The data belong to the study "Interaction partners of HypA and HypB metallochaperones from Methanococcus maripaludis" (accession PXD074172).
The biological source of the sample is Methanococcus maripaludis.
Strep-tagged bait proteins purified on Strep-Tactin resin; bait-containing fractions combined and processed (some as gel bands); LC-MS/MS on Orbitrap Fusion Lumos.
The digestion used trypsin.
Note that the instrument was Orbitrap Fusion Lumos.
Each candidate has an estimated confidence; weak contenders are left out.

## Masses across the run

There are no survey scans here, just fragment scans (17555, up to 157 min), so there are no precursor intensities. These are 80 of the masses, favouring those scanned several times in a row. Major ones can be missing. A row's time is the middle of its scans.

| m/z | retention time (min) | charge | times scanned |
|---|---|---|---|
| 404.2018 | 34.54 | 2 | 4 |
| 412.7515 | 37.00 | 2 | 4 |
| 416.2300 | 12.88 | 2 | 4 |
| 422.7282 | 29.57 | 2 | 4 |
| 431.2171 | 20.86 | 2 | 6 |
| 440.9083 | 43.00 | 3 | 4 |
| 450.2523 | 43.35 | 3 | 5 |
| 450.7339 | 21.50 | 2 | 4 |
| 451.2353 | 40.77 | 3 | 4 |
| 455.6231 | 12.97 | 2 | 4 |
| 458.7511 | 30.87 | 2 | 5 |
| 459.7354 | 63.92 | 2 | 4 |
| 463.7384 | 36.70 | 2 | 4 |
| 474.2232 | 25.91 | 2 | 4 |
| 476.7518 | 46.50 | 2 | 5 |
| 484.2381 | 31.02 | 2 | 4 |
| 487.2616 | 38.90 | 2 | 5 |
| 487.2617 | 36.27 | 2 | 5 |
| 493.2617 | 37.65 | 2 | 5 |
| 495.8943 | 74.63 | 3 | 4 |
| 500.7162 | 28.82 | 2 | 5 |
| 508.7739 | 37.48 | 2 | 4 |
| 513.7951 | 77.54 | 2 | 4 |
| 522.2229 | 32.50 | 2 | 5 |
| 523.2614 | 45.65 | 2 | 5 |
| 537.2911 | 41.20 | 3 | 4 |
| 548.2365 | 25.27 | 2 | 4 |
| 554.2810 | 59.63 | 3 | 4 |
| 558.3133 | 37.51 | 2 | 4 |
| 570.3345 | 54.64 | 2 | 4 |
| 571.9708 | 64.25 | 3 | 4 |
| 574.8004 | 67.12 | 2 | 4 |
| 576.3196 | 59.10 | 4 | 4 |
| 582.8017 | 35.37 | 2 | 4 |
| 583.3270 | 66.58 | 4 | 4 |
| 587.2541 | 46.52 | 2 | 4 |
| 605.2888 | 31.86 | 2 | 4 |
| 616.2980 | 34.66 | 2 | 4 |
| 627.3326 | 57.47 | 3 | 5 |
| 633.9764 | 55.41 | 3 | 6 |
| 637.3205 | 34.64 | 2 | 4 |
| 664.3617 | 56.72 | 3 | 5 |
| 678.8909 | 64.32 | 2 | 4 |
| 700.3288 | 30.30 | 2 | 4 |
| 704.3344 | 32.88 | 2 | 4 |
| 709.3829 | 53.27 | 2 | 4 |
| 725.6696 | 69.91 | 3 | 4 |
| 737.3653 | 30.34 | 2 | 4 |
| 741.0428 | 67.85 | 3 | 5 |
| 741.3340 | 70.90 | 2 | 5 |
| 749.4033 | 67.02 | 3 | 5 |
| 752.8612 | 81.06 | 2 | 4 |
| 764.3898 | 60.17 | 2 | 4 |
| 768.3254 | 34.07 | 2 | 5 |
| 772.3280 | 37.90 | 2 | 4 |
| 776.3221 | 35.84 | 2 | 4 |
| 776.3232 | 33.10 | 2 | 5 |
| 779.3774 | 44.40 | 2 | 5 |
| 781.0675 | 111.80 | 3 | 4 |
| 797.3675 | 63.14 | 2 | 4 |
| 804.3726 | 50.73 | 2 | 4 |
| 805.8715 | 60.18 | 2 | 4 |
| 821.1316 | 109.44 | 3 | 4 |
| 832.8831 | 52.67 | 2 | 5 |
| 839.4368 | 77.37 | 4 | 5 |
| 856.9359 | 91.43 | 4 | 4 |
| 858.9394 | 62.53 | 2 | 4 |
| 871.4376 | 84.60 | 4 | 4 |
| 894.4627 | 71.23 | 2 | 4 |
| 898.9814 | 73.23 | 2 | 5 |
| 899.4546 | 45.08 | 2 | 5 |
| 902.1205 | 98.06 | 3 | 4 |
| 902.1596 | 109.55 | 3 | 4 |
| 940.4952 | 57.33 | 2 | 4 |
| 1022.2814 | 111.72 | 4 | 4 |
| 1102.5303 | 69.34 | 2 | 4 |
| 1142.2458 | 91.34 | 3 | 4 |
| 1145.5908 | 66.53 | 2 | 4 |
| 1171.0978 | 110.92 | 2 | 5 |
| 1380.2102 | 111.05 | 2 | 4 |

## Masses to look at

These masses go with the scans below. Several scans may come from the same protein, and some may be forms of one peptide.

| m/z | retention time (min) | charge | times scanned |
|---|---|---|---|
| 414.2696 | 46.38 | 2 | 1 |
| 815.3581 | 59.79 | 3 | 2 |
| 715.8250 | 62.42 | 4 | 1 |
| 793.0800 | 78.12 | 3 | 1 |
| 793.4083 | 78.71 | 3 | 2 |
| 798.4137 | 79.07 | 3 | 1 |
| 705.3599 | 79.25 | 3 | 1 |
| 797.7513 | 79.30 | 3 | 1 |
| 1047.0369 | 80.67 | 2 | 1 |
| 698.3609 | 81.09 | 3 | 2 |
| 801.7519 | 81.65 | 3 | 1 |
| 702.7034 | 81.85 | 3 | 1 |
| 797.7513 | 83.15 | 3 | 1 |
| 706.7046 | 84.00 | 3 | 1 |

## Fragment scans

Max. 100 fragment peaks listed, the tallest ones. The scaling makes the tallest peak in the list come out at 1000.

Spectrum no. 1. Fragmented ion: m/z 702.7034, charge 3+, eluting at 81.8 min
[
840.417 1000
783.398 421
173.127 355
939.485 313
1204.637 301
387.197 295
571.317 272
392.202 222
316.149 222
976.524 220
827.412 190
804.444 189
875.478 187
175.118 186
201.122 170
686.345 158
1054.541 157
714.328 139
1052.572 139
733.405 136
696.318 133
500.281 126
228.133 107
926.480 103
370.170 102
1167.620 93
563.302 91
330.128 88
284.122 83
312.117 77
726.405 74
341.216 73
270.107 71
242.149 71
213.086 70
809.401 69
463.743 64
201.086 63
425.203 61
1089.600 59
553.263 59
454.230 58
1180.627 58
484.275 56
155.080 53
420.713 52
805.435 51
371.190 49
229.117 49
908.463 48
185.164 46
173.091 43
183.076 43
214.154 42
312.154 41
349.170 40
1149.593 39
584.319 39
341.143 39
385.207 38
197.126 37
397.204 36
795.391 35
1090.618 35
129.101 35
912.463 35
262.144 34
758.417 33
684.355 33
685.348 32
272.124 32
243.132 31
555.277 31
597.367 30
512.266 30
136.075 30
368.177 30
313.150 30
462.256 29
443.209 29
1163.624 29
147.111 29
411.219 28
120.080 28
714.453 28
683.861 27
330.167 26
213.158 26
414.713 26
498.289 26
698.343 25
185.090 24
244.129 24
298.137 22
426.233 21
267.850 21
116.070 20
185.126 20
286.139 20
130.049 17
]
Fragment assignments:
- y1 +R, 175.118
- y3 +PD, 387.197
- y4 +L, 500.281
- y5 +A, 571.317
- y6 +D, 686.345
- y7 +P, 783.398
- y7²⁺, 392.202
- y8 +G, 840.417
- y8²⁺, 420.713
- y9 +V, 939.485
- y10 +L, 1052.572
- y11 +Q, 1180.627
- b2 +EA, 201.086
- b3 +E, 330.128
- b4 +L, 443.209
- b6 +QE[+14.0157], 714.328
- b7 +I, 827.412
- b8 +V, 926.480
- b9 +Q, 1054.541
- b10 +L, 1167.620
- y3-NH3, 370.170
- b2-H2O, 183.076
- b3-H2O, 312.117
- b4-H2O, 425.203
- b5-H2O, 553.263
- b6-H2O, 696.318
- b7-H2O, 809.401
- b8-H2O, 908.463
- a2, 173.091
- GP internal, 155.080
- PD-CO internal, 185.090
- AL internal, 185.126
- IV-CO internal, 185.164
- PD internal, 213.086
- IV internal, 213.158
- LQ-CO internal, 214.154
- VQ internal, 228.133
- LQ internal, 242.149
- EL internal, 243.132
- QE[+14.0157]-CO internal, 244.129
- GPD internal, 270.107
- QE[+14.0157] internal, 272.124
- PDA internal, 284.122
- GPDA internal, 341.143
- IVQ internal, 341.216
- ELQ internal, 371.190
- LQE[+14.0157] internal, 385.207
- PDAL internal, 397.204
- QE[+14.0157]IV internal, 484.275
- LQE[+14.0157]I internal, 498.289
First choice: EAELQE[+14.0157]IVQLVGPDALPDR (fairly confident)
From: A-type ATP synthase subunit A (atpA, Q6LYE7)

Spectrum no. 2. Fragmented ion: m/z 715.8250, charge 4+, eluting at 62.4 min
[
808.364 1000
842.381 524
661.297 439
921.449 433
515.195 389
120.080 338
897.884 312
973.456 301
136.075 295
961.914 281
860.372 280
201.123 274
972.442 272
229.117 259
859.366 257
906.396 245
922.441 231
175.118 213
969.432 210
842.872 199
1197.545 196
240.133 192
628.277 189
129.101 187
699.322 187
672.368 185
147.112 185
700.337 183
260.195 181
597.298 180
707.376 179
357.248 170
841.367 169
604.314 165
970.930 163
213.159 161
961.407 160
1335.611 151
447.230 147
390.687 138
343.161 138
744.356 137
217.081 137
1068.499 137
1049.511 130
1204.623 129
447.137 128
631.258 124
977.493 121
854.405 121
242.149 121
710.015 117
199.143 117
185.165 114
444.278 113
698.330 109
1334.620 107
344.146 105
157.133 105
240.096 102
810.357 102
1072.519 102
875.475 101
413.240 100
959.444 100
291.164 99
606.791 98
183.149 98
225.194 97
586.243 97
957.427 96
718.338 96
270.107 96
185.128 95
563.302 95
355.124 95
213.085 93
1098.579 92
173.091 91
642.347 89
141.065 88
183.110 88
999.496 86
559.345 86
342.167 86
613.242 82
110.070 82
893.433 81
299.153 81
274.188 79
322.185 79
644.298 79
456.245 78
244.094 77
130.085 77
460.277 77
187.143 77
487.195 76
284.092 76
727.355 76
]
Fragment assignments:
- y1 +K, 147.112
- y2 +L, 260.195
- y3 +P, 357.248
- y4 +S, 444.278
- y5 +C[+57.0215], 604.314
- y7 +SY, 854.405
- y8 +D, 969.432
- y9 +V, 1068.499
- y10 +E, 1197.545
- y15²⁺, 906.396
- b5, 661.297
- b6 +F, 808.364
- b7 +L, 921.449
- b8 +Q, 1049.511
- y1-H2O, 129.101
- y1-NH3, 130.085
- y15-NH3²⁺, 897.884
- y16-NH3²⁺, 961.914
- b5-CH4SO, 597.298
- EVD internal, 344.146
- DAYH internal, 487.195
- H immonium, 110.070
- F immonium, 120.080
- Y immonium, 136.075
First choice: M[+15.9949]LREDFLQQDAYHEVDSYC[+57.0215]SPLK (tentative); or M[+15.9949]LREDFLQQDAYHEVDSYC[+57.0215]SPIK (tentative)
Mass alone cannot separate the I and L versions.
From: A-type ATP synthase subunit A (atpA, Q6LYE7)

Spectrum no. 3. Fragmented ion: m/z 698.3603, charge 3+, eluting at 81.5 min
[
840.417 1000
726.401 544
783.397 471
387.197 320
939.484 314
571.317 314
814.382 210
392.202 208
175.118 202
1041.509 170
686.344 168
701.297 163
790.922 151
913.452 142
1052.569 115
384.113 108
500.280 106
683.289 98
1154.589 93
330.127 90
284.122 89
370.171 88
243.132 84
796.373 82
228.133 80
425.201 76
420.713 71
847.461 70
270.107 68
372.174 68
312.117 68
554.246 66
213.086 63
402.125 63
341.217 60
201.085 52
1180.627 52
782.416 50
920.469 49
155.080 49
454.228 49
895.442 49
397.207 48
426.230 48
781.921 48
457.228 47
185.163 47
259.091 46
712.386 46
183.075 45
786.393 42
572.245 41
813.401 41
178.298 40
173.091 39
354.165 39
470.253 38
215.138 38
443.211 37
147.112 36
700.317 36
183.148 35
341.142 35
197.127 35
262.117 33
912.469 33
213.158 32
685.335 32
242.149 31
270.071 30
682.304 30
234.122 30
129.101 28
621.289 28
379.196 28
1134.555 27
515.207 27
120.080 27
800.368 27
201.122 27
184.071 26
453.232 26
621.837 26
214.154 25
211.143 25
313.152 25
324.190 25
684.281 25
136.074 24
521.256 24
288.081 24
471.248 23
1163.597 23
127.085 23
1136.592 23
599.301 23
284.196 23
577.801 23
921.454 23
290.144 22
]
Compared with scan 1, this peptide measures about 13.03 Da lighter. Recurring here: scan 1's y6, y7, y7²⁺, y8, y8²⁺, y9, y10 and y11. Moved by the same mass: scan 1's b6 to 701.297, b7 to 814.382, b8 to 913.452, b9 to 1041.509, b10 to 1154.589.
Fragment assignments:
- y1 +R, 175.118
- y2 +D, 290.144
- y3 +P, 387.197
- y4 +L, 500.280
- y5 +A, 571.317
- y6 +D, 686.344
- y7 +P, 783.397
- y7²⁺, 392.202
- y8 +G, 840.417
- y8²⁺, 420.713
- y9 +V, 939.484
- y10 +L, 1052.569
- y11 +Q, 1180.627
- b2 +EA, 201.085
- b3 +E, 330.127
- b4 +L, 443.211
- b6 +Q[+0.9840]E, 701.297
- b7 +I, 814.382
- b8 +V, 913.452
- b9 +Q, 1041.509
- b10 +L, 1154.589
- y3-NH3, 370.171
- y11-NH3, 1163.597
- b2-H2O, 183.075
- b3-H2O, 312.117
- b4-H2O, 425.201
- b5-H2O, 554.246
- b6-H2O, 683.289
- b7-H2O, 796.373
- b8-H2O, 895.442
- a2, 173.091
- GP-CO internal, 127.085
- GP internal, 155.080
- LP-CO internal, 183.148
- IV-CO internal, 185.163
- LP internal, 211.143
- PD internal, 213.086
- IV internal, 213.158
- QL-CO internal, 214.154
- EL-CO internal, 215.138
- VQ internal, 228.133
- QL internal, 242.149
- EL internal, 243.132
- Q[+0.9840]E internal, 259.091
- GPD internal, 270.107
- PDA internal, 284.122
- GPDA internal, 341.142
- IVQ internal, 341.217
- ELQ[+0.9840]-H2O internal, 354.165
- ELQ[+0.9840] internal, 372.174
- PDAL internal, 397.207
First choice: EAELQ[+0.9840]EIVQLVGPDALPDR (confident)
From: A-type ATP synthase subunit A (atpA, Q6LYE7)

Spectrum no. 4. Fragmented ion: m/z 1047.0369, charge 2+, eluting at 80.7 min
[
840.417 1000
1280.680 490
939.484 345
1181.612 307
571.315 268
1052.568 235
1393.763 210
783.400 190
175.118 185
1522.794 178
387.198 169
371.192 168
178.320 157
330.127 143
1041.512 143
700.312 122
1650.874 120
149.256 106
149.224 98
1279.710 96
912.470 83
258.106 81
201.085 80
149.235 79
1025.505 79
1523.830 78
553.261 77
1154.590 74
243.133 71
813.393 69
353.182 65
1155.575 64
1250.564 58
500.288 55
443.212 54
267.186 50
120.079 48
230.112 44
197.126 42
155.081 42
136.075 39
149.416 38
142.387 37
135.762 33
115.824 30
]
Same neutral mass as scan 3, at another charge. A modification may sit on another residue here, which would move the fragments between the two sites. The peaks in common include that scan's y1, y3, y4, y5, y7, y8, y9 and y10.
Fragment assignments:
- y1 +R, 175.118
- y3 +PD, 387.198
- y4 +L, 500.288
- y5 +A, 571.315
- y7 +PD, 783.400
- y8 +G, 840.417
- y9 +V, 939.484
- y10 +L, 1052.568
- y11 +Q[+0.9840], 1181.612
- y12 +V, 1280.680
- y13 +I, 1393.763
- y14 +E, 1522.794
- y15 +Q, 1650.874
- b2 +EA, 201.085
- b3 +E, 330.127
- b4 +L, 443.212
- b6 +QE, 700.312
- b7 +I, 813.393
- b8 +V, 912.470
- b9 +Q[+0.9840], 1041.512
- b10 +L, 1154.590
- b5-H2O, 553.261
- GP internal, 155.081
- QE-CO internal, 230.112
- EL internal, 243.133
- QE internal, 258.106
- ELQ-H2O internal, 353.182
- ELQ internal, 371.192
First choice: EAELQEIVQ[+0.9840]LVGPDALPDR (confident)
From: A-type ATP synthase subunit A (atpA, Q6LYE7)

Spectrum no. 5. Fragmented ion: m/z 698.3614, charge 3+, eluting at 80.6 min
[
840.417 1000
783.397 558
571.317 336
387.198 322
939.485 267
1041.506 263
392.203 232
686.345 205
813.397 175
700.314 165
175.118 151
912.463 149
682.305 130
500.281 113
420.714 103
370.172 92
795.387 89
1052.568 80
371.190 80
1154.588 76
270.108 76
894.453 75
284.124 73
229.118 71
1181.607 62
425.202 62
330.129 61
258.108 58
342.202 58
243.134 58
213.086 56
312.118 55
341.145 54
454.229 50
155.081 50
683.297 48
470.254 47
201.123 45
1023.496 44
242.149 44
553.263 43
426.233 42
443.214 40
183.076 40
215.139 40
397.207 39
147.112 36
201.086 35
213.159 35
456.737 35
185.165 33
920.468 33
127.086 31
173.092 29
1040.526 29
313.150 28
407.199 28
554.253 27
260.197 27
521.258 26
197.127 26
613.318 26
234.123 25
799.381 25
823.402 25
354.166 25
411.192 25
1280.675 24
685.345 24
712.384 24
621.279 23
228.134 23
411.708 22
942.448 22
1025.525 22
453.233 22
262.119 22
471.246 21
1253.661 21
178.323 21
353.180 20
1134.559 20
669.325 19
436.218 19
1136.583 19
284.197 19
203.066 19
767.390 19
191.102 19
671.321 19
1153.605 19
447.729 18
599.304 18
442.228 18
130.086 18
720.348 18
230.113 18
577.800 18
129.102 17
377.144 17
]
The same neutral mass as scan 4, in a different charge state and at about the same time. Shared peaks include that scan's y4, y5, y7, y8, y9, y10, y11 and y12.
Fragment assignments:
- y1 +R, 175.118
- y3 +PD, 387.198
- y4 +L, 500.281
- y5 +A, 571.317
- y6 +D, 686.345
- y7 +P, 783.397
- y7²⁺, 392.203
- y8 +G, 840.417
- y8²⁺, 420.714
- y9 +V, 939.485
- y10 +L, 1052.568
- y11 +Q[+0.9840], 1181.607
- y12 +V, 1280.675
- b2 +EA, 201.086
- b3 +E, 330.129
- b4 +L, 443.214
- b6 +QE, 700.314
- b7 +I, 813.397
- b8 +V, 912.463
- b9 +Q[+0.9840], 1041.506
- b10 +L, 1154.588
- b11 +V, 1253.661
- y3-NH3, 370.172
- y6-NH3, 669.325
- y8-NH3, 823.402
- y8-H2O²⁺, 411.708
- b2-H2O, 183.076
- b3-H2O, 312.118
- b4-H2O, 425.202
- b5-H2O, 553.263
- b6-H2O, 682.305
- b7-H2O, 795.387
- b8-H2O, 894.453
- b9-H2O, 1023.496
- b10-H2O, 1136.583
- a2, 173.092
- GP-CO internal, 127.086
- GP internal, 155.081
- IV-CO internal, 185.165
- VQ[+0.9840]-CO internal, 201.123
- PD internal, 213.086
- IV internal, 213.159
- EL-CO internal, 215.139
- VQ[+0.9840] internal, 229.118
- QE-CO internal, 230.113
- LQ internal, 242.149
- EL internal, 243.134
- QE internal, 258.108
- GPD internal, 270.108
- PDA internal, 284.124
- GPDA internal, 341.145
- EIV internal, 342.202
- ELQ-H2O internal, 353.180
- ELQ internal, 371.190
- PDAL internal, 397.207
- AELQ internal, 442.228
- EIVQ[+0.9840] internal, 471.246
First choice: EAELQEIVQ[+0.9840]LVGPDALPDR (confident)
From: A-type ATP synthase subunit A (atpA, Q6LYE7)

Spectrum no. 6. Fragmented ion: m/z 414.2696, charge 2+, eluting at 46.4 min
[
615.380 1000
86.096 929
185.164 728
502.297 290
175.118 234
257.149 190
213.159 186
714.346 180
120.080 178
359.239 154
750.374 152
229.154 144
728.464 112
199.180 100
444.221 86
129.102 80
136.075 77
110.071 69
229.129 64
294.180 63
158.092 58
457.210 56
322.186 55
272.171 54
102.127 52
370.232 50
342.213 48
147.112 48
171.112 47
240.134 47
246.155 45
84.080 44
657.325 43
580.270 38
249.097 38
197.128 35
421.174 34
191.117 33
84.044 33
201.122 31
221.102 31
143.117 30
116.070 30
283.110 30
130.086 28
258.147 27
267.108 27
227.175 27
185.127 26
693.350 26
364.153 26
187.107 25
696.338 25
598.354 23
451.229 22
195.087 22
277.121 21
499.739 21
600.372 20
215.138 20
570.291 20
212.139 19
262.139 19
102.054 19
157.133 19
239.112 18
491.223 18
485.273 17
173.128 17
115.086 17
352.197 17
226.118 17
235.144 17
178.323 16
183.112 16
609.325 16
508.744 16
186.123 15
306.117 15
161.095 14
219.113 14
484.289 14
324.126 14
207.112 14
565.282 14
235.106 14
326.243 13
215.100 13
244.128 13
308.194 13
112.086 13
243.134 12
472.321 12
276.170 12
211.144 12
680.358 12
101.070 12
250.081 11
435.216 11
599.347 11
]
Fragment assignments:
- y1 +R, 175.118
- y2 +A, 246.155
- y3 +I, 359.239
- y4 +E[+14.0157], 502.297
- y5 +L, 615.380
- y5²⁺, 308.194
- y6 +I, 728.464
- b2 +VI, 213.159
- b3 +L, 326.243
- y1-NH3, 158.092
- y2-NH3, 229.129
- y3-NH3, 342.213
- y4-H2O, 484.289
- y4-NH3, 485.273
- y5-NH3, 598.354
- a2, 185.164
- IA-CO internal, 157.133
- IA internal, 185.127
- IL-CO internal, 199.180
- IL internal, 227.175
- LE[+14.0157]-CO internal, 229.154
- LE[+14.0157] internal, 257.149
- ILE[+14.0157] internal, 370.232
- L/I immonium, 86.096
- R-NH3 immonium, 112.086
First choice: VILE[+14.0157]IAR (fairly confident)
From: A-type ATP synthase subunit A (atpA, Q6LYE7)

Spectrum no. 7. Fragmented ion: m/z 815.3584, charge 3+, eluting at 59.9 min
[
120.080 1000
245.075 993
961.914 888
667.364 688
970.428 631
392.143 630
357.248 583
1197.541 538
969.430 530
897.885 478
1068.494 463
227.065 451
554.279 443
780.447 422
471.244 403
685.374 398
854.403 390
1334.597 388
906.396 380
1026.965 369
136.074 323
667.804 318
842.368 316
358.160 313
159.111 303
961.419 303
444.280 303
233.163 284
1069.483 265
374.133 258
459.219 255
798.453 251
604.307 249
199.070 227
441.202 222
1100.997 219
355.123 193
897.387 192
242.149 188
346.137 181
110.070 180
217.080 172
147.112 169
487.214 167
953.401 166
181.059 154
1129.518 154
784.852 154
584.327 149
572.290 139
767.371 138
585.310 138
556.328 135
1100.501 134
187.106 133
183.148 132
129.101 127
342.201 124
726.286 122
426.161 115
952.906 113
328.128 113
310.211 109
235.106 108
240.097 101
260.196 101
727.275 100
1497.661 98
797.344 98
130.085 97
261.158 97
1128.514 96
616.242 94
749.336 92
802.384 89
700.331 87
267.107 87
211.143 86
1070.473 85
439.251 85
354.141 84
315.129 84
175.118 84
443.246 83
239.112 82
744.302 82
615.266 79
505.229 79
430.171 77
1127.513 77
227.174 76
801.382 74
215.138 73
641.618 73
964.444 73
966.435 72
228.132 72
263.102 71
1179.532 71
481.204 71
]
Fragment assignments:
- y1 +K, 147.112
- y2 +L, 260.196
- y3 +P, 357.248
- y4 +S, 444.280
- y5 +C[+57.0215], 604.307
- y6 +Y, 767.371
- y7 +S, 854.403
- y8 +D, 969.430
- y9 +V, 1068.494
- y10 +E, 1197.541
- y11 +H, 1334.597
- y11²⁺, 667.804
- y12 +Y, 1497.661
- y12²⁺, 749.336
- y13²⁺ +A, 784.852
- y14²⁺ +D, 842.368
- y15²⁺ +Q, 906.396
- y16²⁺ +Q, 970.428
- y17²⁺ +L, 1026.965
- y18²⁺ +F, 1100.501
- b2 +ED, 245.075
- b3 +F, 392.143
- b4 +L, 505.229
- y1-H2O, 129.101
- y1-NH3, 130.085
- y10-H2O, 1179.532
- y15-H2O²⁺, 897.387
- y15-NH3²⁺, 897.885
- y16-H2O²⁺, 961.419
- y16-NH3²⁺, 961.914
- b2-H2O, 227.065
- b3-H2O, 374.133
- b4-H2O, 487.214
- a2, 217.080
- PL-CO internal, 183.148
- PL internal, 211.143
- FL-CO internal, 233.163
- AY internal, 235.106
- HE-CO internal, 239.112
- LQ internal, 242.149
- FL internal, 261.158
- DF internal, 263.102
- HE internal, 267.107
- QDA internal, 315.129
- YHE internal, 430.171
- HEVD internal, 481.204
- H immonium, 110.070
- F immonium, 120.080
- Y immonium, 136.074
- y18²⁺ 13C, 1100.997
First choice: EDFLQQDAYHEVDSYC[+57.0215]SPLK (tentative); or EDFLQQDAYHEVDSYC[+57.0215]SPIK (tentative)
Mass alone cannot separate the I and L versions.
From: A-type ATP synthase subunit A (atpA, Q6LYE7)

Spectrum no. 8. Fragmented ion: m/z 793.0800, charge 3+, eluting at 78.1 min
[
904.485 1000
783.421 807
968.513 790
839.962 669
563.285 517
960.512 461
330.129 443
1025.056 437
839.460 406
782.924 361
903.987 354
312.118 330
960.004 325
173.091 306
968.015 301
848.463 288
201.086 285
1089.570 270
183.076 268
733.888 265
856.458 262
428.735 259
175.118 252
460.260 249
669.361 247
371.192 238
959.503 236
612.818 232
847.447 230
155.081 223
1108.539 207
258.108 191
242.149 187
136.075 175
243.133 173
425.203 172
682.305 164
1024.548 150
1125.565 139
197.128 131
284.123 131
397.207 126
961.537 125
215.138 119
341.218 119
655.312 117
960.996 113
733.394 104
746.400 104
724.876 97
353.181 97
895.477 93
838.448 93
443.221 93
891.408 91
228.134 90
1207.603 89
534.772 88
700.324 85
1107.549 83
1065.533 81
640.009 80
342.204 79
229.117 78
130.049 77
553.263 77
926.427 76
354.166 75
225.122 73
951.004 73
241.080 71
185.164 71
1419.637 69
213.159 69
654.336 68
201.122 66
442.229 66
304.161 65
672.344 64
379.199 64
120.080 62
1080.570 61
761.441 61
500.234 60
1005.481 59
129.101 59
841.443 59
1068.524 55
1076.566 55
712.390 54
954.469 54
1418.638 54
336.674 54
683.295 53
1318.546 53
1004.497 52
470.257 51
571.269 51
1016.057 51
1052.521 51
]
Relative to scan 1, the neutral mass is about 271.13 Da heavier. The peaks in common include scan 1's b2, b3 and y1.
Fragment assignments:
- y1 +R, 175.118
- y2 +E, 304.161
- y3 +R, 460.260
- y5 +PD, 672.344
- y5²⁺, 336.674
- y7 +AL, 856.458
- y7²⁺, 428.735
- y9²⁺ +PD, 534.772
- y10 +G, 1125.565
- y10²⁺, 563.285
- y11²⁺ +V, 612.818
- y12²⁺ +L, 669.361
- y13²⁺ +Q, 733.394
- y14²⁺ +V, 782.924
- y15²⁺ +I, 839.460
- y16²⁺ +E, 903.987
- y17²⁺ +Q, 968.015
- y18²⁺ +L, 1024.548
- b2 +EA, 201.086
- b3 +E, 330.129
- b5 +LQ, 571.269
- b6 +E, 700.324
- y5-H2O, 654.336
- y5-NH3, 655.312
- y7-H2O, 838.448
- y8-NH3, 954.469
- y10-H2O, 1107.549
- y10-NH3, 1108.539
- y11-NH3, 1207.603
- y13-NH3²⁺, 724.876
- y16-NH3²⁺, 895.477
- y17-NH3²⁺, 959.503
- y18-NH3²⁺, 1016.057
- y19-NH3²⁺, 1080.570
- b2-H2O, 183.076
- b3-H2O, 312.118
- b4-H2O, 425.203
- b5-H2O, 553.263
- b6-H2O, 682.305
- b6-NH3, 683.295
- a2, 173.091
- GP internal, 155.081
- IV-CO internal, 185.164
- IV internal, 213.159
- EL-CO internal, 215.138
- EL-H2O internal, 225.122
- VQ internal, 228.134
- LQ internal, 242.149
- EL internal, 243.133
- QE internal, 258.108
- PDA internal, 284.123
- IVQ internal, 341.218
- EIV internal, 342.204
- ELQ-H2O internal, 353.181
- ELQ internal, 371.192
- PDAL internal, 397.207
- AELQ internal, 442.229
- QEIV internal, 470.257
- ELQE internal, 500.234
- y15²⁺ 13C, 839.962
- y17-NH3²⁺ 13C, 960.004
- y17-NH3²⁺ 13C2, 960.512
First choice: EAELQEIVQLVGPDALPDRER (confident)
From: A-type ATP synthase subunit A (atpA, Q6LYE7)

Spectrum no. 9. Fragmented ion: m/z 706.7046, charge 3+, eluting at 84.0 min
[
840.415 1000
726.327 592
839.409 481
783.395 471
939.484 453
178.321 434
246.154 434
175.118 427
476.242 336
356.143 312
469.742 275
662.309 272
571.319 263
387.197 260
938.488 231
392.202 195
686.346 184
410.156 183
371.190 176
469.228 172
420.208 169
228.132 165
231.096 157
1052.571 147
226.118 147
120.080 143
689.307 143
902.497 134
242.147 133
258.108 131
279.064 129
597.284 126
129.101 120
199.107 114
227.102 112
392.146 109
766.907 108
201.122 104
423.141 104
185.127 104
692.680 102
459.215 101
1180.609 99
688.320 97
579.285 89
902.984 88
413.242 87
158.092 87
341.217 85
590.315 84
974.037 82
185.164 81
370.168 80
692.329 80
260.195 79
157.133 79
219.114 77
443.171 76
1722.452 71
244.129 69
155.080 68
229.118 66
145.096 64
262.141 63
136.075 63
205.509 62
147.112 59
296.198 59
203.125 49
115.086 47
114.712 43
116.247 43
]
Compared with scan 1, this peptide measures about 12.00 Da heavier. Shared peaks include scan 1's y3, y5, y6, y7, y7²⁺, y8, y9 and y10. Shifted by that mass: that scan's b6 to 726.327, b7 to 839.409.
Fragment assignments:
- y1 +R, 175.118
- y3 +PD, 387.197
- y5 +AL, 571.319
- y6 +D, 686.346
- y7 +P, 783.395
- y7²⁺, 392.202
- y8 +G, 840.415
- y9 +V, 939.484
- y10 +L, 1052.571
- b2 +[+26.0157]-EA, 227.102
- b3 +E, 356.143
- b4 +L, 469.228
- b5 +Q, 597.284
- b6 +E, 726.327
- b7 +I, 839.409
- y1-NH3, 158.092
- y3-NH3, 370.168
- a2, 199.107
- GP internal, 155.080
- AL-CO internal, 157.133
- AL internal, 185.127
- VQ internal, 228.132
- LQ internal, 242.147
- QE internal, 258.108
- IVQ internal, 341.217
- ELQ internal, 371.190
First choice: [+26.0157]-EAELQEIVQLVGPDALPDR (fairly confident)
From: A-type ATP synthase subunit A (atpA, Q6LYE7)

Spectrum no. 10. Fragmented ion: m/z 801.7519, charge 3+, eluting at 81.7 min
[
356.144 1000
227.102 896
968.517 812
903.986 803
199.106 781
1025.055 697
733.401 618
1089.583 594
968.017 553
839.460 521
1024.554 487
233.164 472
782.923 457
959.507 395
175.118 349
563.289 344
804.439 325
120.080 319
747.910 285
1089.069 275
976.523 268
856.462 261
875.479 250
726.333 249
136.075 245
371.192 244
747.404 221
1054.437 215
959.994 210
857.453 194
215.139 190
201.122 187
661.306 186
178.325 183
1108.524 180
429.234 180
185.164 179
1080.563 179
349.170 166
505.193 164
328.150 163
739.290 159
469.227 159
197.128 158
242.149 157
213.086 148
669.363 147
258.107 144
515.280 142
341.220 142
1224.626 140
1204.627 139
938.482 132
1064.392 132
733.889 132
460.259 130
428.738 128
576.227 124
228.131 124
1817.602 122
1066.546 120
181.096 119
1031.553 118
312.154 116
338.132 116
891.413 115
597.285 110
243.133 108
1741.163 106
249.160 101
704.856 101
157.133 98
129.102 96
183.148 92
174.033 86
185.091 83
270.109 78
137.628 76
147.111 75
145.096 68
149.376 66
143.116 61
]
Relative to scan 8, the neutral mass is about 26.02 Da heavier. The peaks in common include scan 8's y10²⁺, y12²⁺, y13²⁺, y14²⁺, y15²⁺, y16²⁺, y17²⁺ and y18²⁺. Shifted by that mass: scan 8's b2 to 227.102, b3 to 356.144, b5 to 597.285, b6 to 726.333.
Fragment assignments:
- y1 +R, 175.118
- y3 +RE, 460.259
- y7, 856.462
- y7²⁺, 428.738
- y10²⁺ +GPD, 563.289
- y11 +V, 1224.626
- y12²⁺ +L, 669.363
- y13²⁺ +Q, 733.401
- y14²⁺ +V, 782.923
- y15²⁺ +I, 839.460
- y16²⁺ +E, 903.986
- y17²⁺ +Q, 968.017
- y18²⁺ +L, 1024.554
- y19²⁺ +E, 1089.069
- b2 +[+26.0157]-EA, 227.102
- b3 +E, 356.144
- b4 +L, 469.227
- b5 +Q, 597.285
- b6 +E, 726.333
- b8 +IV, 938.482
- b9 +Q, 1066.546
- y10-NH3, 1108.524
- y17-NH3²⁺, 959.507
- y19-NH3²⁺, 1080.563
- b3-H2O, 338.132
- a2, 199.106
- a3, 328.150
- PD-CO internal, 185.091
- PD internal, 213.086
- EL-CO internal, 215.139
- VQ internal, 228.131
- LQ internal, 242.149
- EL internal, 243.133
- QE internal, 258.107
- GPD internal, 270.109
- IVQ internal, 341.220
- ELQ internal, 371.192
- y17²⁺ 13C, 968.517
- y18²⁺ 13C, 1025.055
First choice: [+26.0157]-EAELQEIVQLVGPDALPDRER (fairly confident)
From: A-type ATP synthase subunit A (atpA, Q6LYE7)

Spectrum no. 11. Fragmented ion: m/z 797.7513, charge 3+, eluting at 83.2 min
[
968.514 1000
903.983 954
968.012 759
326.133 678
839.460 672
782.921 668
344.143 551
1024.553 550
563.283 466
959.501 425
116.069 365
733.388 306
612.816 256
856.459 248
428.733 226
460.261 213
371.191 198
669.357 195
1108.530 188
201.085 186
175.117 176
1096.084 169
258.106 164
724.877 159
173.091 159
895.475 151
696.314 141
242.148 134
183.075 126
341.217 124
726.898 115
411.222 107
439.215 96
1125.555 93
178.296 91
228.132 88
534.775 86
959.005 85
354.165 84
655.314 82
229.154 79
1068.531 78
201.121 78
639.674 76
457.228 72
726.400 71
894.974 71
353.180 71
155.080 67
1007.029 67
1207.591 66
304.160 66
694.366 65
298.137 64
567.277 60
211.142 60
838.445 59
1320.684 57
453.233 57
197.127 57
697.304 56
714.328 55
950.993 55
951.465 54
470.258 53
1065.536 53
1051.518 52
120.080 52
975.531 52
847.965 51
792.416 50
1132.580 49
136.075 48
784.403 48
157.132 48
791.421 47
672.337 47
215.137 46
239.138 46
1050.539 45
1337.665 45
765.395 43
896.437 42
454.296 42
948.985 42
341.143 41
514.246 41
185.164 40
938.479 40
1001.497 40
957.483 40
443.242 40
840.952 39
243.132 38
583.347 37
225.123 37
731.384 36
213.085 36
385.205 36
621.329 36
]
Against scan 8, this peptide measures about 14.01 Da heavier. Shared peaks include scan 8's y11²⁺, y12²⁺, y13²⁺, y14²⁺, y15²⁺, y16²⁺, y17²⁺ and y18²⁺. Moved by the same mass: scan 8's b3 to 344.143, b6 to 714.328.
Fragment assignments:
- y1 +R, 175.117
- y2 +E, 304.160
- y3 +R, 460.261
- y5 +PD, 672.337
- y7 +AL, 856.459
- y7²⁺, 428.733
- y9 +PD, 1068.531
- y9²⁺, 534.775
- y10 +G, 1125.555
- y10²⁺, 563.283
- y11²⁺ +V, 612.816
- y12²⁺ +L, 669.357
- y13²⁺ +Q, 733.388
- y14²⁺ +V, 782.921
- y15²⁺ +I, 839.460
- y16²⁺ +E, 903.983
- y17²⁺ +Q, 968.012
- y18²⁺ +L, 1024.553
- y19²⁺ +E[+14.0157], 1096.084
- b2 +EA, 201.085
- b3 +E[+14.0157], 344.143
- b4 +L, 457.228
- b6 +QE, 714.328
- y5-NH3, 655.314
- y7-H2O, 838.445
- y9-NH3, 1051.518
- y10-NH3, 1108.530
- y11-NH3, 1207.591
- y12-NH3, 1320.684
- y13-NH3²⁺, 724.877
- y16-H2O²⁺, 894.974
- y16-NH3²⁺, 895.475
- y17-H2O²⁺, 959.005
- y17-NH3²⁺, 959.501
- b2-H2O, 183.075
- b3-H2O, 326.133
- b4-H2O, 439.215
- b5-H2O, 567.277
- b6-H2O, 696.314
- b6-NH3, 697.304
- a2, 173.091
- GP internal, 155.080
- LP internal, 211.142
- PD internal, 213.085
- EI-CO internal, 215.137
- EI-H2O internal, 225.123
- VQ internal, 228.132
- LQ internal, 242.148
- EI internal, 243.132
- QE internal, 258.106
- GPDA internal, 341.143
- IVQ internal, 341.217
- LQE-H2O internal, 353.180
- LQE internal, 371.191
- E[+14.0157]LQ internal, 385.205
- IVQL internal, 454.296
- QEIV internal, 470.258
- E[+14.0157]LQE internal, 514.246
- y17²⁺ 13C, 968.514
First choice: EAE[+14.0157]LQEIVQLVGPDALPDRER (fairly confident)
From: A-type ATP synthase subunit A (atpA, Q6LYE7)

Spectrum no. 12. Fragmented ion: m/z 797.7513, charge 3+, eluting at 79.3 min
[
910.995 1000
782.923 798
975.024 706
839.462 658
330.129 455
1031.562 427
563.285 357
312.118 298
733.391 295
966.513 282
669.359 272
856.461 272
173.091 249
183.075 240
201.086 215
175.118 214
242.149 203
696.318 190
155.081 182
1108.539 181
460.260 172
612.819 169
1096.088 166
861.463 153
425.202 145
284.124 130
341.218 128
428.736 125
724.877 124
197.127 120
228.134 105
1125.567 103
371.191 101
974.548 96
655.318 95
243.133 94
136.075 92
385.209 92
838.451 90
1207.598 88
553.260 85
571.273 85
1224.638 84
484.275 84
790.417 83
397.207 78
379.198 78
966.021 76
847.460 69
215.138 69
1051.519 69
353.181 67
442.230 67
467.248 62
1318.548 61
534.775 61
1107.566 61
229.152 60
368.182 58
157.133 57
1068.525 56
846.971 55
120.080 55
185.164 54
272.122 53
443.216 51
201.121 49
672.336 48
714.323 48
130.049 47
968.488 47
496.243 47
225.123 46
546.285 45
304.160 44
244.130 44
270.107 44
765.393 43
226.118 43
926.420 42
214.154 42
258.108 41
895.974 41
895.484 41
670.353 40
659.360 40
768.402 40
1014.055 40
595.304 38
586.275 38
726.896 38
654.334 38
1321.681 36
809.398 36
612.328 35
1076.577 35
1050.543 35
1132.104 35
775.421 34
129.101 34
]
Same precursor as scan 11, but 4 min earlier. A modification may sit on another residue here, which would move the fragments between the two sites. The peaks in common include scan 11's y10, y10²⁺, y11²⁺, y12²⁺, y13²⁺, y14²⁺, y15²⁺ and y19²⁺.
Fragment assignments:
- y1 +R, 175.118
- y2 +E, 304.160
- y3 +R, 460.260
- y5 +PD, 672.336
- y7 +AL, 856.461
- y7²⁺, 428.736
- y9²⁺ +PD, 534.775
- y10 +G, 1125.567
- y10²⁺, 563.285
- y11 +V, 1224.638
- y11²⁺, 612.819
- y12²⁺ +L, 669.359
- y13²⁺ +Q, 733.391
- y14²⁺ +V, 782.923
- y15²⁺ +I, 839.462
- y16²⁺ +E[+14.0157], 910.995
- y17²⁺ +Q, 975.024
- y18²⁺ +L, 1031.562
- y19²⁺ +E, 1096.088
- b2 +EA, 201.086
- b3 +E, 330.129
- b4 +L, 443.216
- b5 +Q, 571.273
- b6 +E[+14.0157], 714.323
- y5-H2O, 654.334
- y5-NH3, 655.318
- y6-NH3, 768.402
- y7-H2O, 838.451
- y9-H2O, 1050.543
- y9-NH3, 1051.519
- y10-H2O, 1107.566
- y10-NH3, 1108.539
- y11-NH3, 1207.598
- y13-NH3²⁺, 724.877
- y17-H2O²⁺, 966.021
- y17-NH3²⁺, 966.513
- b2-H2O, 183.075
- b3-H2O, 312.118
- b4-H2O, 425.202
- b5-H2O, 553.260
- b6-H2O, 696.318
- b7-H2O, 809.398
- a2, 173.091
- GP internal, 155.081
- LQ-CO internal, 214.154
- EL-CO internal, 215.138
- EL-H2O internal, 225.123
- VQ internal, 228.134
- LQ internal, 242.149
- EL internal, 243.133
- QE[+14.0157]-CO internal, 244.130
- GPD internal, 270.107
- QE[+14.0157] internal, 272.122
- PDA internal, 284.124
- IVQ internal, 341.218
- ELQ-H2O internal, 353.181
- ELQ internal, 371.191
- LQE[+14.0157] internal, 385.209
- PDAL internal, 397.207
- AELQ internal, 442.230
- QE[+14.0157]IV internal, 484.275
First choice: EAELQE[+14.0157]IVQLVGPDALPDRER (fairly confident)
From: A-type ATP synthase subunit A (atpA, Q6LYE7)

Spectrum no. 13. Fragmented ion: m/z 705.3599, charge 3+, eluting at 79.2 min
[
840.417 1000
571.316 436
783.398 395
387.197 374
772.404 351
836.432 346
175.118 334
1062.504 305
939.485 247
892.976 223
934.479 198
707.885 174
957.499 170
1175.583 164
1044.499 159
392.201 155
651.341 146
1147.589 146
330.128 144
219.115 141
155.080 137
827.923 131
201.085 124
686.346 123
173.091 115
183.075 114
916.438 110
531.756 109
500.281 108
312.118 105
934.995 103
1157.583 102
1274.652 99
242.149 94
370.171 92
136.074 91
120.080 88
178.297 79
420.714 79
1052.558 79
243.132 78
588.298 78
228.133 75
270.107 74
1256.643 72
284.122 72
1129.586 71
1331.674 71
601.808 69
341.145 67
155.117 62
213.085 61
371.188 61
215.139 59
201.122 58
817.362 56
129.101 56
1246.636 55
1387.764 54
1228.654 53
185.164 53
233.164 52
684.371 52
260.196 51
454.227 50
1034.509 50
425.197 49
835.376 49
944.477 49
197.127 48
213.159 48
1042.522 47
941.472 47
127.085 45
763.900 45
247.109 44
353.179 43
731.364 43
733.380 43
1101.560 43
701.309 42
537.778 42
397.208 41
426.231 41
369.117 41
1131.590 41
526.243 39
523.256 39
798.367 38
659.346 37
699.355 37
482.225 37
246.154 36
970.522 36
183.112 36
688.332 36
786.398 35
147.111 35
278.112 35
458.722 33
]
Fragment assignments: nothing assigned
First choice: not identified

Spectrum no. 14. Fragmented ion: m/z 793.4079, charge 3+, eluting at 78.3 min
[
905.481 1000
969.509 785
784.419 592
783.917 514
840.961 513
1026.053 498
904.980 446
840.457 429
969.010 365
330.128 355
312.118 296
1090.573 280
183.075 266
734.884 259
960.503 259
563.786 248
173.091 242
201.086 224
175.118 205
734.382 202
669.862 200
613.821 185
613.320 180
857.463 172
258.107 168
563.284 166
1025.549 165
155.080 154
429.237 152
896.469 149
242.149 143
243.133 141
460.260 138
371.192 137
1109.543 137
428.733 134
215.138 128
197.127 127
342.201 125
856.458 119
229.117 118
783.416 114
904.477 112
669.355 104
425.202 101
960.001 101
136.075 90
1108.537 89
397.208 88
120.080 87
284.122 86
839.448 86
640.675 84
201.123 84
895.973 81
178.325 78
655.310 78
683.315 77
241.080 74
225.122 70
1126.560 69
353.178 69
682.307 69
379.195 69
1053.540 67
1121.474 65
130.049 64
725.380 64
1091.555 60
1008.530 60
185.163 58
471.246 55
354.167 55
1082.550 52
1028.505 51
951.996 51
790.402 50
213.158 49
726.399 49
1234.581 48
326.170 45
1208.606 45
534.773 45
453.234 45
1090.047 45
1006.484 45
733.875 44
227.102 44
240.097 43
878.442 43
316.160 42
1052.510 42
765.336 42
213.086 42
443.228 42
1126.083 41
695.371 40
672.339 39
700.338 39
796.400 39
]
Relative to scan 8, this peptide measures about 0.98 Da heavier. Recurring here: scan 8's y1, y3, y5, y7, y7²⁺, y9²⁺, y10²⁺ and y12²⁺. Moved by the same mass, divided by the ion's charge: scan 8's y13²⁺ to 733.875, y14²⁺ to 783.416, y16²⁺ to 904.477.
Fragment assignments:
- y1 +R, 175.118
- y3 +RE, 460.260
- y5 +PD, 672.339
- y7 +AL, 856.458
- y7²⁺, 428.733
- y9²⁺ +PD, 534.773
- y10²⁺ +G, 563.284
- y12²⁺ +LV, 669.355
- y13²⁺ +Q[+0.9840], 733.875
- y14²⁺ +V, 783.416
- y16²⁺ +EI, 904.477
- b2 +EA, 201.086
- b3 +E, 330.128
- y5-NH3, 655.310
- y10-NH3, 1108.537
- b2-H2O, 183.075
- b3-H2O, 312.118
- b4-H2O, 425.202
- b6-H2O, 682.307
- a2, 173.091
- PDA internal, 284.122
- LPD internal, 326.170
- EIV internal, 342.201
- ELQ-H2O internal, 353.178
- ELQ internal, 371.192
- PDAL internal, 397.208
- EIVQ[+0.9840] internal, 471.246
First choice: EAELQEIVQ[+0.9840]LVGPDALPDRER (fairly confident)
From: A-type ATP synthase subunit A (atpA, Q6LYE7)

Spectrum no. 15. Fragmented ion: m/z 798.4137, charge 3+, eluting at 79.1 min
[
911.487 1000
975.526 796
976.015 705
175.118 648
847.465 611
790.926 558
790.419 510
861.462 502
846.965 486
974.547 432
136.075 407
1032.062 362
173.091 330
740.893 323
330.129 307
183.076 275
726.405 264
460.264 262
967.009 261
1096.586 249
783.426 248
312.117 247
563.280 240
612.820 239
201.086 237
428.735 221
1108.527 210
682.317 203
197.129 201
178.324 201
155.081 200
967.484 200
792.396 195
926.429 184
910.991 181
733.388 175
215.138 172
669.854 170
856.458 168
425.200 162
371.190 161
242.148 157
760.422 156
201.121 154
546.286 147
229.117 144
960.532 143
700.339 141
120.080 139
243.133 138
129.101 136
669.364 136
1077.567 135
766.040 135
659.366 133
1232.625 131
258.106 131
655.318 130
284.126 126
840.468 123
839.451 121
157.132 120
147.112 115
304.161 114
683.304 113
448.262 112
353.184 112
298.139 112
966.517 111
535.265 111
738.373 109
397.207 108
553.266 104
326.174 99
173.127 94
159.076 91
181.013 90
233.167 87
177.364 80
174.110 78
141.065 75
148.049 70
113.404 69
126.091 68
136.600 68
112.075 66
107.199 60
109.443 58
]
Fragment assignments: nothing assigned
First choice: not identified

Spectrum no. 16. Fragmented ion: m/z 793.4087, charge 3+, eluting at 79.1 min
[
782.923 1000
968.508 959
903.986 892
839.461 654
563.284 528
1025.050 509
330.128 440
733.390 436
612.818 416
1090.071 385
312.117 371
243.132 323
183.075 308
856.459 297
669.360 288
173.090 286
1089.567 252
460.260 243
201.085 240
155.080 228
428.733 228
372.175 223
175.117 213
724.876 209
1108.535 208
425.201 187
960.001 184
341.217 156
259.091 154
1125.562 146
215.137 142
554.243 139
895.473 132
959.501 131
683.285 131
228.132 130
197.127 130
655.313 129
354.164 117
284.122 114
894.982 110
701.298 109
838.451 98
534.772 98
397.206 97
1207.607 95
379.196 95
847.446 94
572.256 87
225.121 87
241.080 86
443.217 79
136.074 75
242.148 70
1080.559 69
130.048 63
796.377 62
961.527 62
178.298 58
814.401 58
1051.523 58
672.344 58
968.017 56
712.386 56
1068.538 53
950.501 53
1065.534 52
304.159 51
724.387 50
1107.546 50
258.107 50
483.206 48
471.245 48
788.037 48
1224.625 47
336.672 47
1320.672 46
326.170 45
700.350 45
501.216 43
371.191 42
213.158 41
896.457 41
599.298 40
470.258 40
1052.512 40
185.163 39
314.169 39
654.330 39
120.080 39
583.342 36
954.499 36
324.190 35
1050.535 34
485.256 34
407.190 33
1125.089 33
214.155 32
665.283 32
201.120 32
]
The same precursor as scan 14. A modification may sit on another residue here, which would move the fragments between the two sites. Recurring here: scan 14's y1, y3, y5, y7, y7²⁺, y9²⁺, y10²⁺ and y12²⁺.
Fragment assignments:
- y1 +R, 175.117
- y2 +E, 304.159
- y3 +R, 460.260
- y5 +PD, 672.344
- y5²⁺, 336.672
- y7 +AL, 856.459
- y7²⁺, 428.733
- y9 +PD, 1068.538
- y9²⁺, 534.772
- y10 +G, 1125.562
- y10²⁺, 563.284
- y11 +V, 1224.625
- y11²⁺, 612.818
- y12²⁺ +L, 669.360
- y13²⁺ +Q, 733.390
- y14²⁺ +V, 782.923
- y15²⁺ +I, 839.461
- y16²⁺ +E, 903.986
- y17²⁺ +Q[+0.9840], 968.508
- y18²⁺ +L, 1025.050
- y19²⁺ +E, 1089.567
- y20²⁺ +A, 1125.089
- b2 +EA, 201.085
- b3 +E, 330.128
- b4 +L, 443.217
- b5 +Q[+0.9840], 572.256
- b6 +E, 701.298
- y5-H2O, 654.330
- y5-NH3, 655.313
- y7-H2O, 838.451
- y9-H2O, 1050.535
- y9-NH3, 1051.523
- y10-H2O, 1107.546
- y10-NH3, 1108.535
- y11-NH3, 1207.607
- y12-NH3, 1320.672
- y13-H2O²⁺, 724.387
- y13-NH3²⁺, 724.876
- y16-H2O²⁺, 894.982
- y16-NH3²⁺, 895.473
- y17-H2O²⁺, 959.501
- y17-NH3²⁺, 960.001
- y19-H2O²⁺, 1080.559
- b2-H2O, 183.075
- b3-H2O, 312.117
- b4-H2O, 425.201
- b5-H2O, 554.243
- b6-H2O, 683.285
- b7-H2O, 796.377
- a2, 173.090
- GP internal, 155.080
- IV-CO internal, 185.163
- IV internal, 213.158
- QL-CO internal, 214.155
- EL-CO internal, 215.137
- EL-H2O internal, 225.121
- VQ internal, 228.132
- Q[+0.9840]E-H2O internal, 241.080
- QL internal, 242.148
- EL internal, 243.132
- Q[+0.9840]E internal, 259.091
- PDA internal, 284.122
- AEL internal, 314.169
- LPD internal, 326.170
- IVQ internal, 341.217
- ELQ[+0.9840]-H2O internal, 354.164
- ELQ[+0.9840] internal, 372.175
- PDAL internal, 397.206
- EIVQ internal, 470.258
- Q[+0.9840]EIV internal, 471.245
- LQ[+0.9840]EI internal, 485.256
- ELQ[+0.9840]E internal, 501.216
- y19²⁺ 13C, 1090.071
First choice: EAELQ[+0.9840]EIVQLVGPDALPDRER (confident)
From: A-type ATP synthase subunit A (atpA, Q6LYE7)

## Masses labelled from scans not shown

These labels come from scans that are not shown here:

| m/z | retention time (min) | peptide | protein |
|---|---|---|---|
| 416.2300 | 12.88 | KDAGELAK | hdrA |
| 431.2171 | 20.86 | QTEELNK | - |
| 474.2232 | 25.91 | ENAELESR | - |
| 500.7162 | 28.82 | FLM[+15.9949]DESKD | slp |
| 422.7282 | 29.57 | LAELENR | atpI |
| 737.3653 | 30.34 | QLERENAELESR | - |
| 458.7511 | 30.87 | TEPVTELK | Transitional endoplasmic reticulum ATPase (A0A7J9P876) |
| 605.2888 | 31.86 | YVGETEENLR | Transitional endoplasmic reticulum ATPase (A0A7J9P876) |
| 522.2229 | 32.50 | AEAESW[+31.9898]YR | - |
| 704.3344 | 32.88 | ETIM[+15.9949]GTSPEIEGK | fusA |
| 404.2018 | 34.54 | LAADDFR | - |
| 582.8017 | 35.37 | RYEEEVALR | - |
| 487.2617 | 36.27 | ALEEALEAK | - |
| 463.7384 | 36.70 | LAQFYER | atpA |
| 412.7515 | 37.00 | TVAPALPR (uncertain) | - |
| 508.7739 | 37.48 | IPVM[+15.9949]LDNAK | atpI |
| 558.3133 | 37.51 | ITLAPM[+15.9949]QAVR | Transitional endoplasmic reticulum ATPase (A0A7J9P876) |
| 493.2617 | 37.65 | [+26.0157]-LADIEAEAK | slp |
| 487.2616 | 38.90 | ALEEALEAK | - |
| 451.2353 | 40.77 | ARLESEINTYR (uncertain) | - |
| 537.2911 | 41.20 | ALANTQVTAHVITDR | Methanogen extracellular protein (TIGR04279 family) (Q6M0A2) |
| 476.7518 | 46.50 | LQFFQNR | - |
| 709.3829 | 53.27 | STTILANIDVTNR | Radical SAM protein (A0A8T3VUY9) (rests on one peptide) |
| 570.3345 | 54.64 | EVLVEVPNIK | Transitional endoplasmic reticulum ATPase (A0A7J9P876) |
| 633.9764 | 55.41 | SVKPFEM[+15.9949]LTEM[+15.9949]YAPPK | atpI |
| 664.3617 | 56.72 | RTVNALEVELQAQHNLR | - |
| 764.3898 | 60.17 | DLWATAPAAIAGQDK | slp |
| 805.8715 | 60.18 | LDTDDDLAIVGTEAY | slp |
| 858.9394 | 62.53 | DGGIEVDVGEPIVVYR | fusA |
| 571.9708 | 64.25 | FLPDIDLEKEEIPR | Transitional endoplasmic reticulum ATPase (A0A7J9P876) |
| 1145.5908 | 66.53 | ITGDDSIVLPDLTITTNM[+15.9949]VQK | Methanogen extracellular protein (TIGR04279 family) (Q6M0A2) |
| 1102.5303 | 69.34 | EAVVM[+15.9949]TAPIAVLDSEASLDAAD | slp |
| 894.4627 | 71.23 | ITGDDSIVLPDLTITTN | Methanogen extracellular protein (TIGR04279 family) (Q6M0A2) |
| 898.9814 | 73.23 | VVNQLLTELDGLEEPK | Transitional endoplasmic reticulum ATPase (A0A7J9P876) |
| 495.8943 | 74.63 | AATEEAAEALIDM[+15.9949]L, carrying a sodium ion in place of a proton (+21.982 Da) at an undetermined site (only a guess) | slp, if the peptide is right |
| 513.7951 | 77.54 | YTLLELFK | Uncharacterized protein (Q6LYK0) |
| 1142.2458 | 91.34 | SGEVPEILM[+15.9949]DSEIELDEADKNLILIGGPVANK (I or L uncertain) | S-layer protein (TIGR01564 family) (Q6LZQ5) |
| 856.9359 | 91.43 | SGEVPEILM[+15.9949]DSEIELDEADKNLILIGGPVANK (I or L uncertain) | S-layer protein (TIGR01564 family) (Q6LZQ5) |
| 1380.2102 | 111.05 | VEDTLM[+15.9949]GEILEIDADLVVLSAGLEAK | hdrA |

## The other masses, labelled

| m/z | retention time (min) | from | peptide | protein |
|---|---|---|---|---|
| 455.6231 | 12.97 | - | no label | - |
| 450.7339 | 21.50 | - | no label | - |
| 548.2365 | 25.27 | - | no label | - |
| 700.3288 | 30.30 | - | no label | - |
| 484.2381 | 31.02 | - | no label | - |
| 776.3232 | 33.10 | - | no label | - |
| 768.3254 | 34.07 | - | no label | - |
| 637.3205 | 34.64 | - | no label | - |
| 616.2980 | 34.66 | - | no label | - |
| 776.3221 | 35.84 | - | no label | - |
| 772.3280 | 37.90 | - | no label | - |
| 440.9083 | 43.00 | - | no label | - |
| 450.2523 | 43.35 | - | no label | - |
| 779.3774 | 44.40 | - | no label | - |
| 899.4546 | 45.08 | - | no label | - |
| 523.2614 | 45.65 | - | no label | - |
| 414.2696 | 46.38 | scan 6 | VILE[+14.0157]IAR | atpA |
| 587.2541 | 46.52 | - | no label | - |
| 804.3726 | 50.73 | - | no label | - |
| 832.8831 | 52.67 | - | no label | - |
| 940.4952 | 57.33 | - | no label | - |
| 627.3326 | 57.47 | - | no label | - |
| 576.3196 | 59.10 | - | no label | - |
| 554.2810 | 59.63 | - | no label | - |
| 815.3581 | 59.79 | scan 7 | EDFLQQDAYHEVDSYC[+57.0215]SPLK (I or L uncertain) | atpA |
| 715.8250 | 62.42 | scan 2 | M[+15.9949]LREDFLQQDAYHEVDSYC[+57.0215]SPLK (I or L uncertain) | atpA |
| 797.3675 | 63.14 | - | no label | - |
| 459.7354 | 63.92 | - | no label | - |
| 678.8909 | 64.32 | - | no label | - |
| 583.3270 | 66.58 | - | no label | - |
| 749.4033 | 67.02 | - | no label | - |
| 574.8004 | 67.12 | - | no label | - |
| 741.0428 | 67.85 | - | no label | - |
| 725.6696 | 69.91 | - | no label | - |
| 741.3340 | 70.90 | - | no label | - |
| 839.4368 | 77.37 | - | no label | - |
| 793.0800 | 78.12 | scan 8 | EAELQEIVQLVGPDALPDRER | atpA |
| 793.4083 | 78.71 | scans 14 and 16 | EAELQ[+0.9840]EIVQLVGPDALPDRER | atpA |
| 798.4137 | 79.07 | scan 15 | no label | - |
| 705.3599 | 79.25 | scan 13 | no label | - |
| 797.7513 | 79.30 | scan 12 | EAELQE[+14.0157]IVQLVGPDALPDRER | atpA |
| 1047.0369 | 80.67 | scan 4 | EAELQEIVQ[+0.9840]LVGPDALPDR | atpA |
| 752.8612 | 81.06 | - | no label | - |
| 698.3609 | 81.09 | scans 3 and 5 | EAELQEIVQ[+0.9840]LVGPDALPDR | atpA |
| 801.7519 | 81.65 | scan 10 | [+26.0157]-EAELQEIVQLVGPDALPDRER | atpA |
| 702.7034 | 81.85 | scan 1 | EAELQE[+14.0157]IVQLVGPDALPDR | atpA |
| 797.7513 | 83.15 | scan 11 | EAE[+14.0157]LQEIVQLVGPDALPDRER | atpA |
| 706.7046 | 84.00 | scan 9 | [+26.0157]-EAELQEIVQLVGPDALPDR | atpA |
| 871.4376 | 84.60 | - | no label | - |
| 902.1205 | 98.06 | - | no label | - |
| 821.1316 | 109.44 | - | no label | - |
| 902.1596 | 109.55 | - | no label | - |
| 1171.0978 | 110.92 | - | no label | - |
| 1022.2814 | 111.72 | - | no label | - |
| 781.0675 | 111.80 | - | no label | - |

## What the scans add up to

- Scans 1, 2, 3, 4, 5, 6, 7, 8, 9, 10, 11, 12, 14 and 16: 5 peptides of A-type ATP synthase subunit A (atpA, Q6LYE7). These scans cover residues 467-517 of its 586 residues.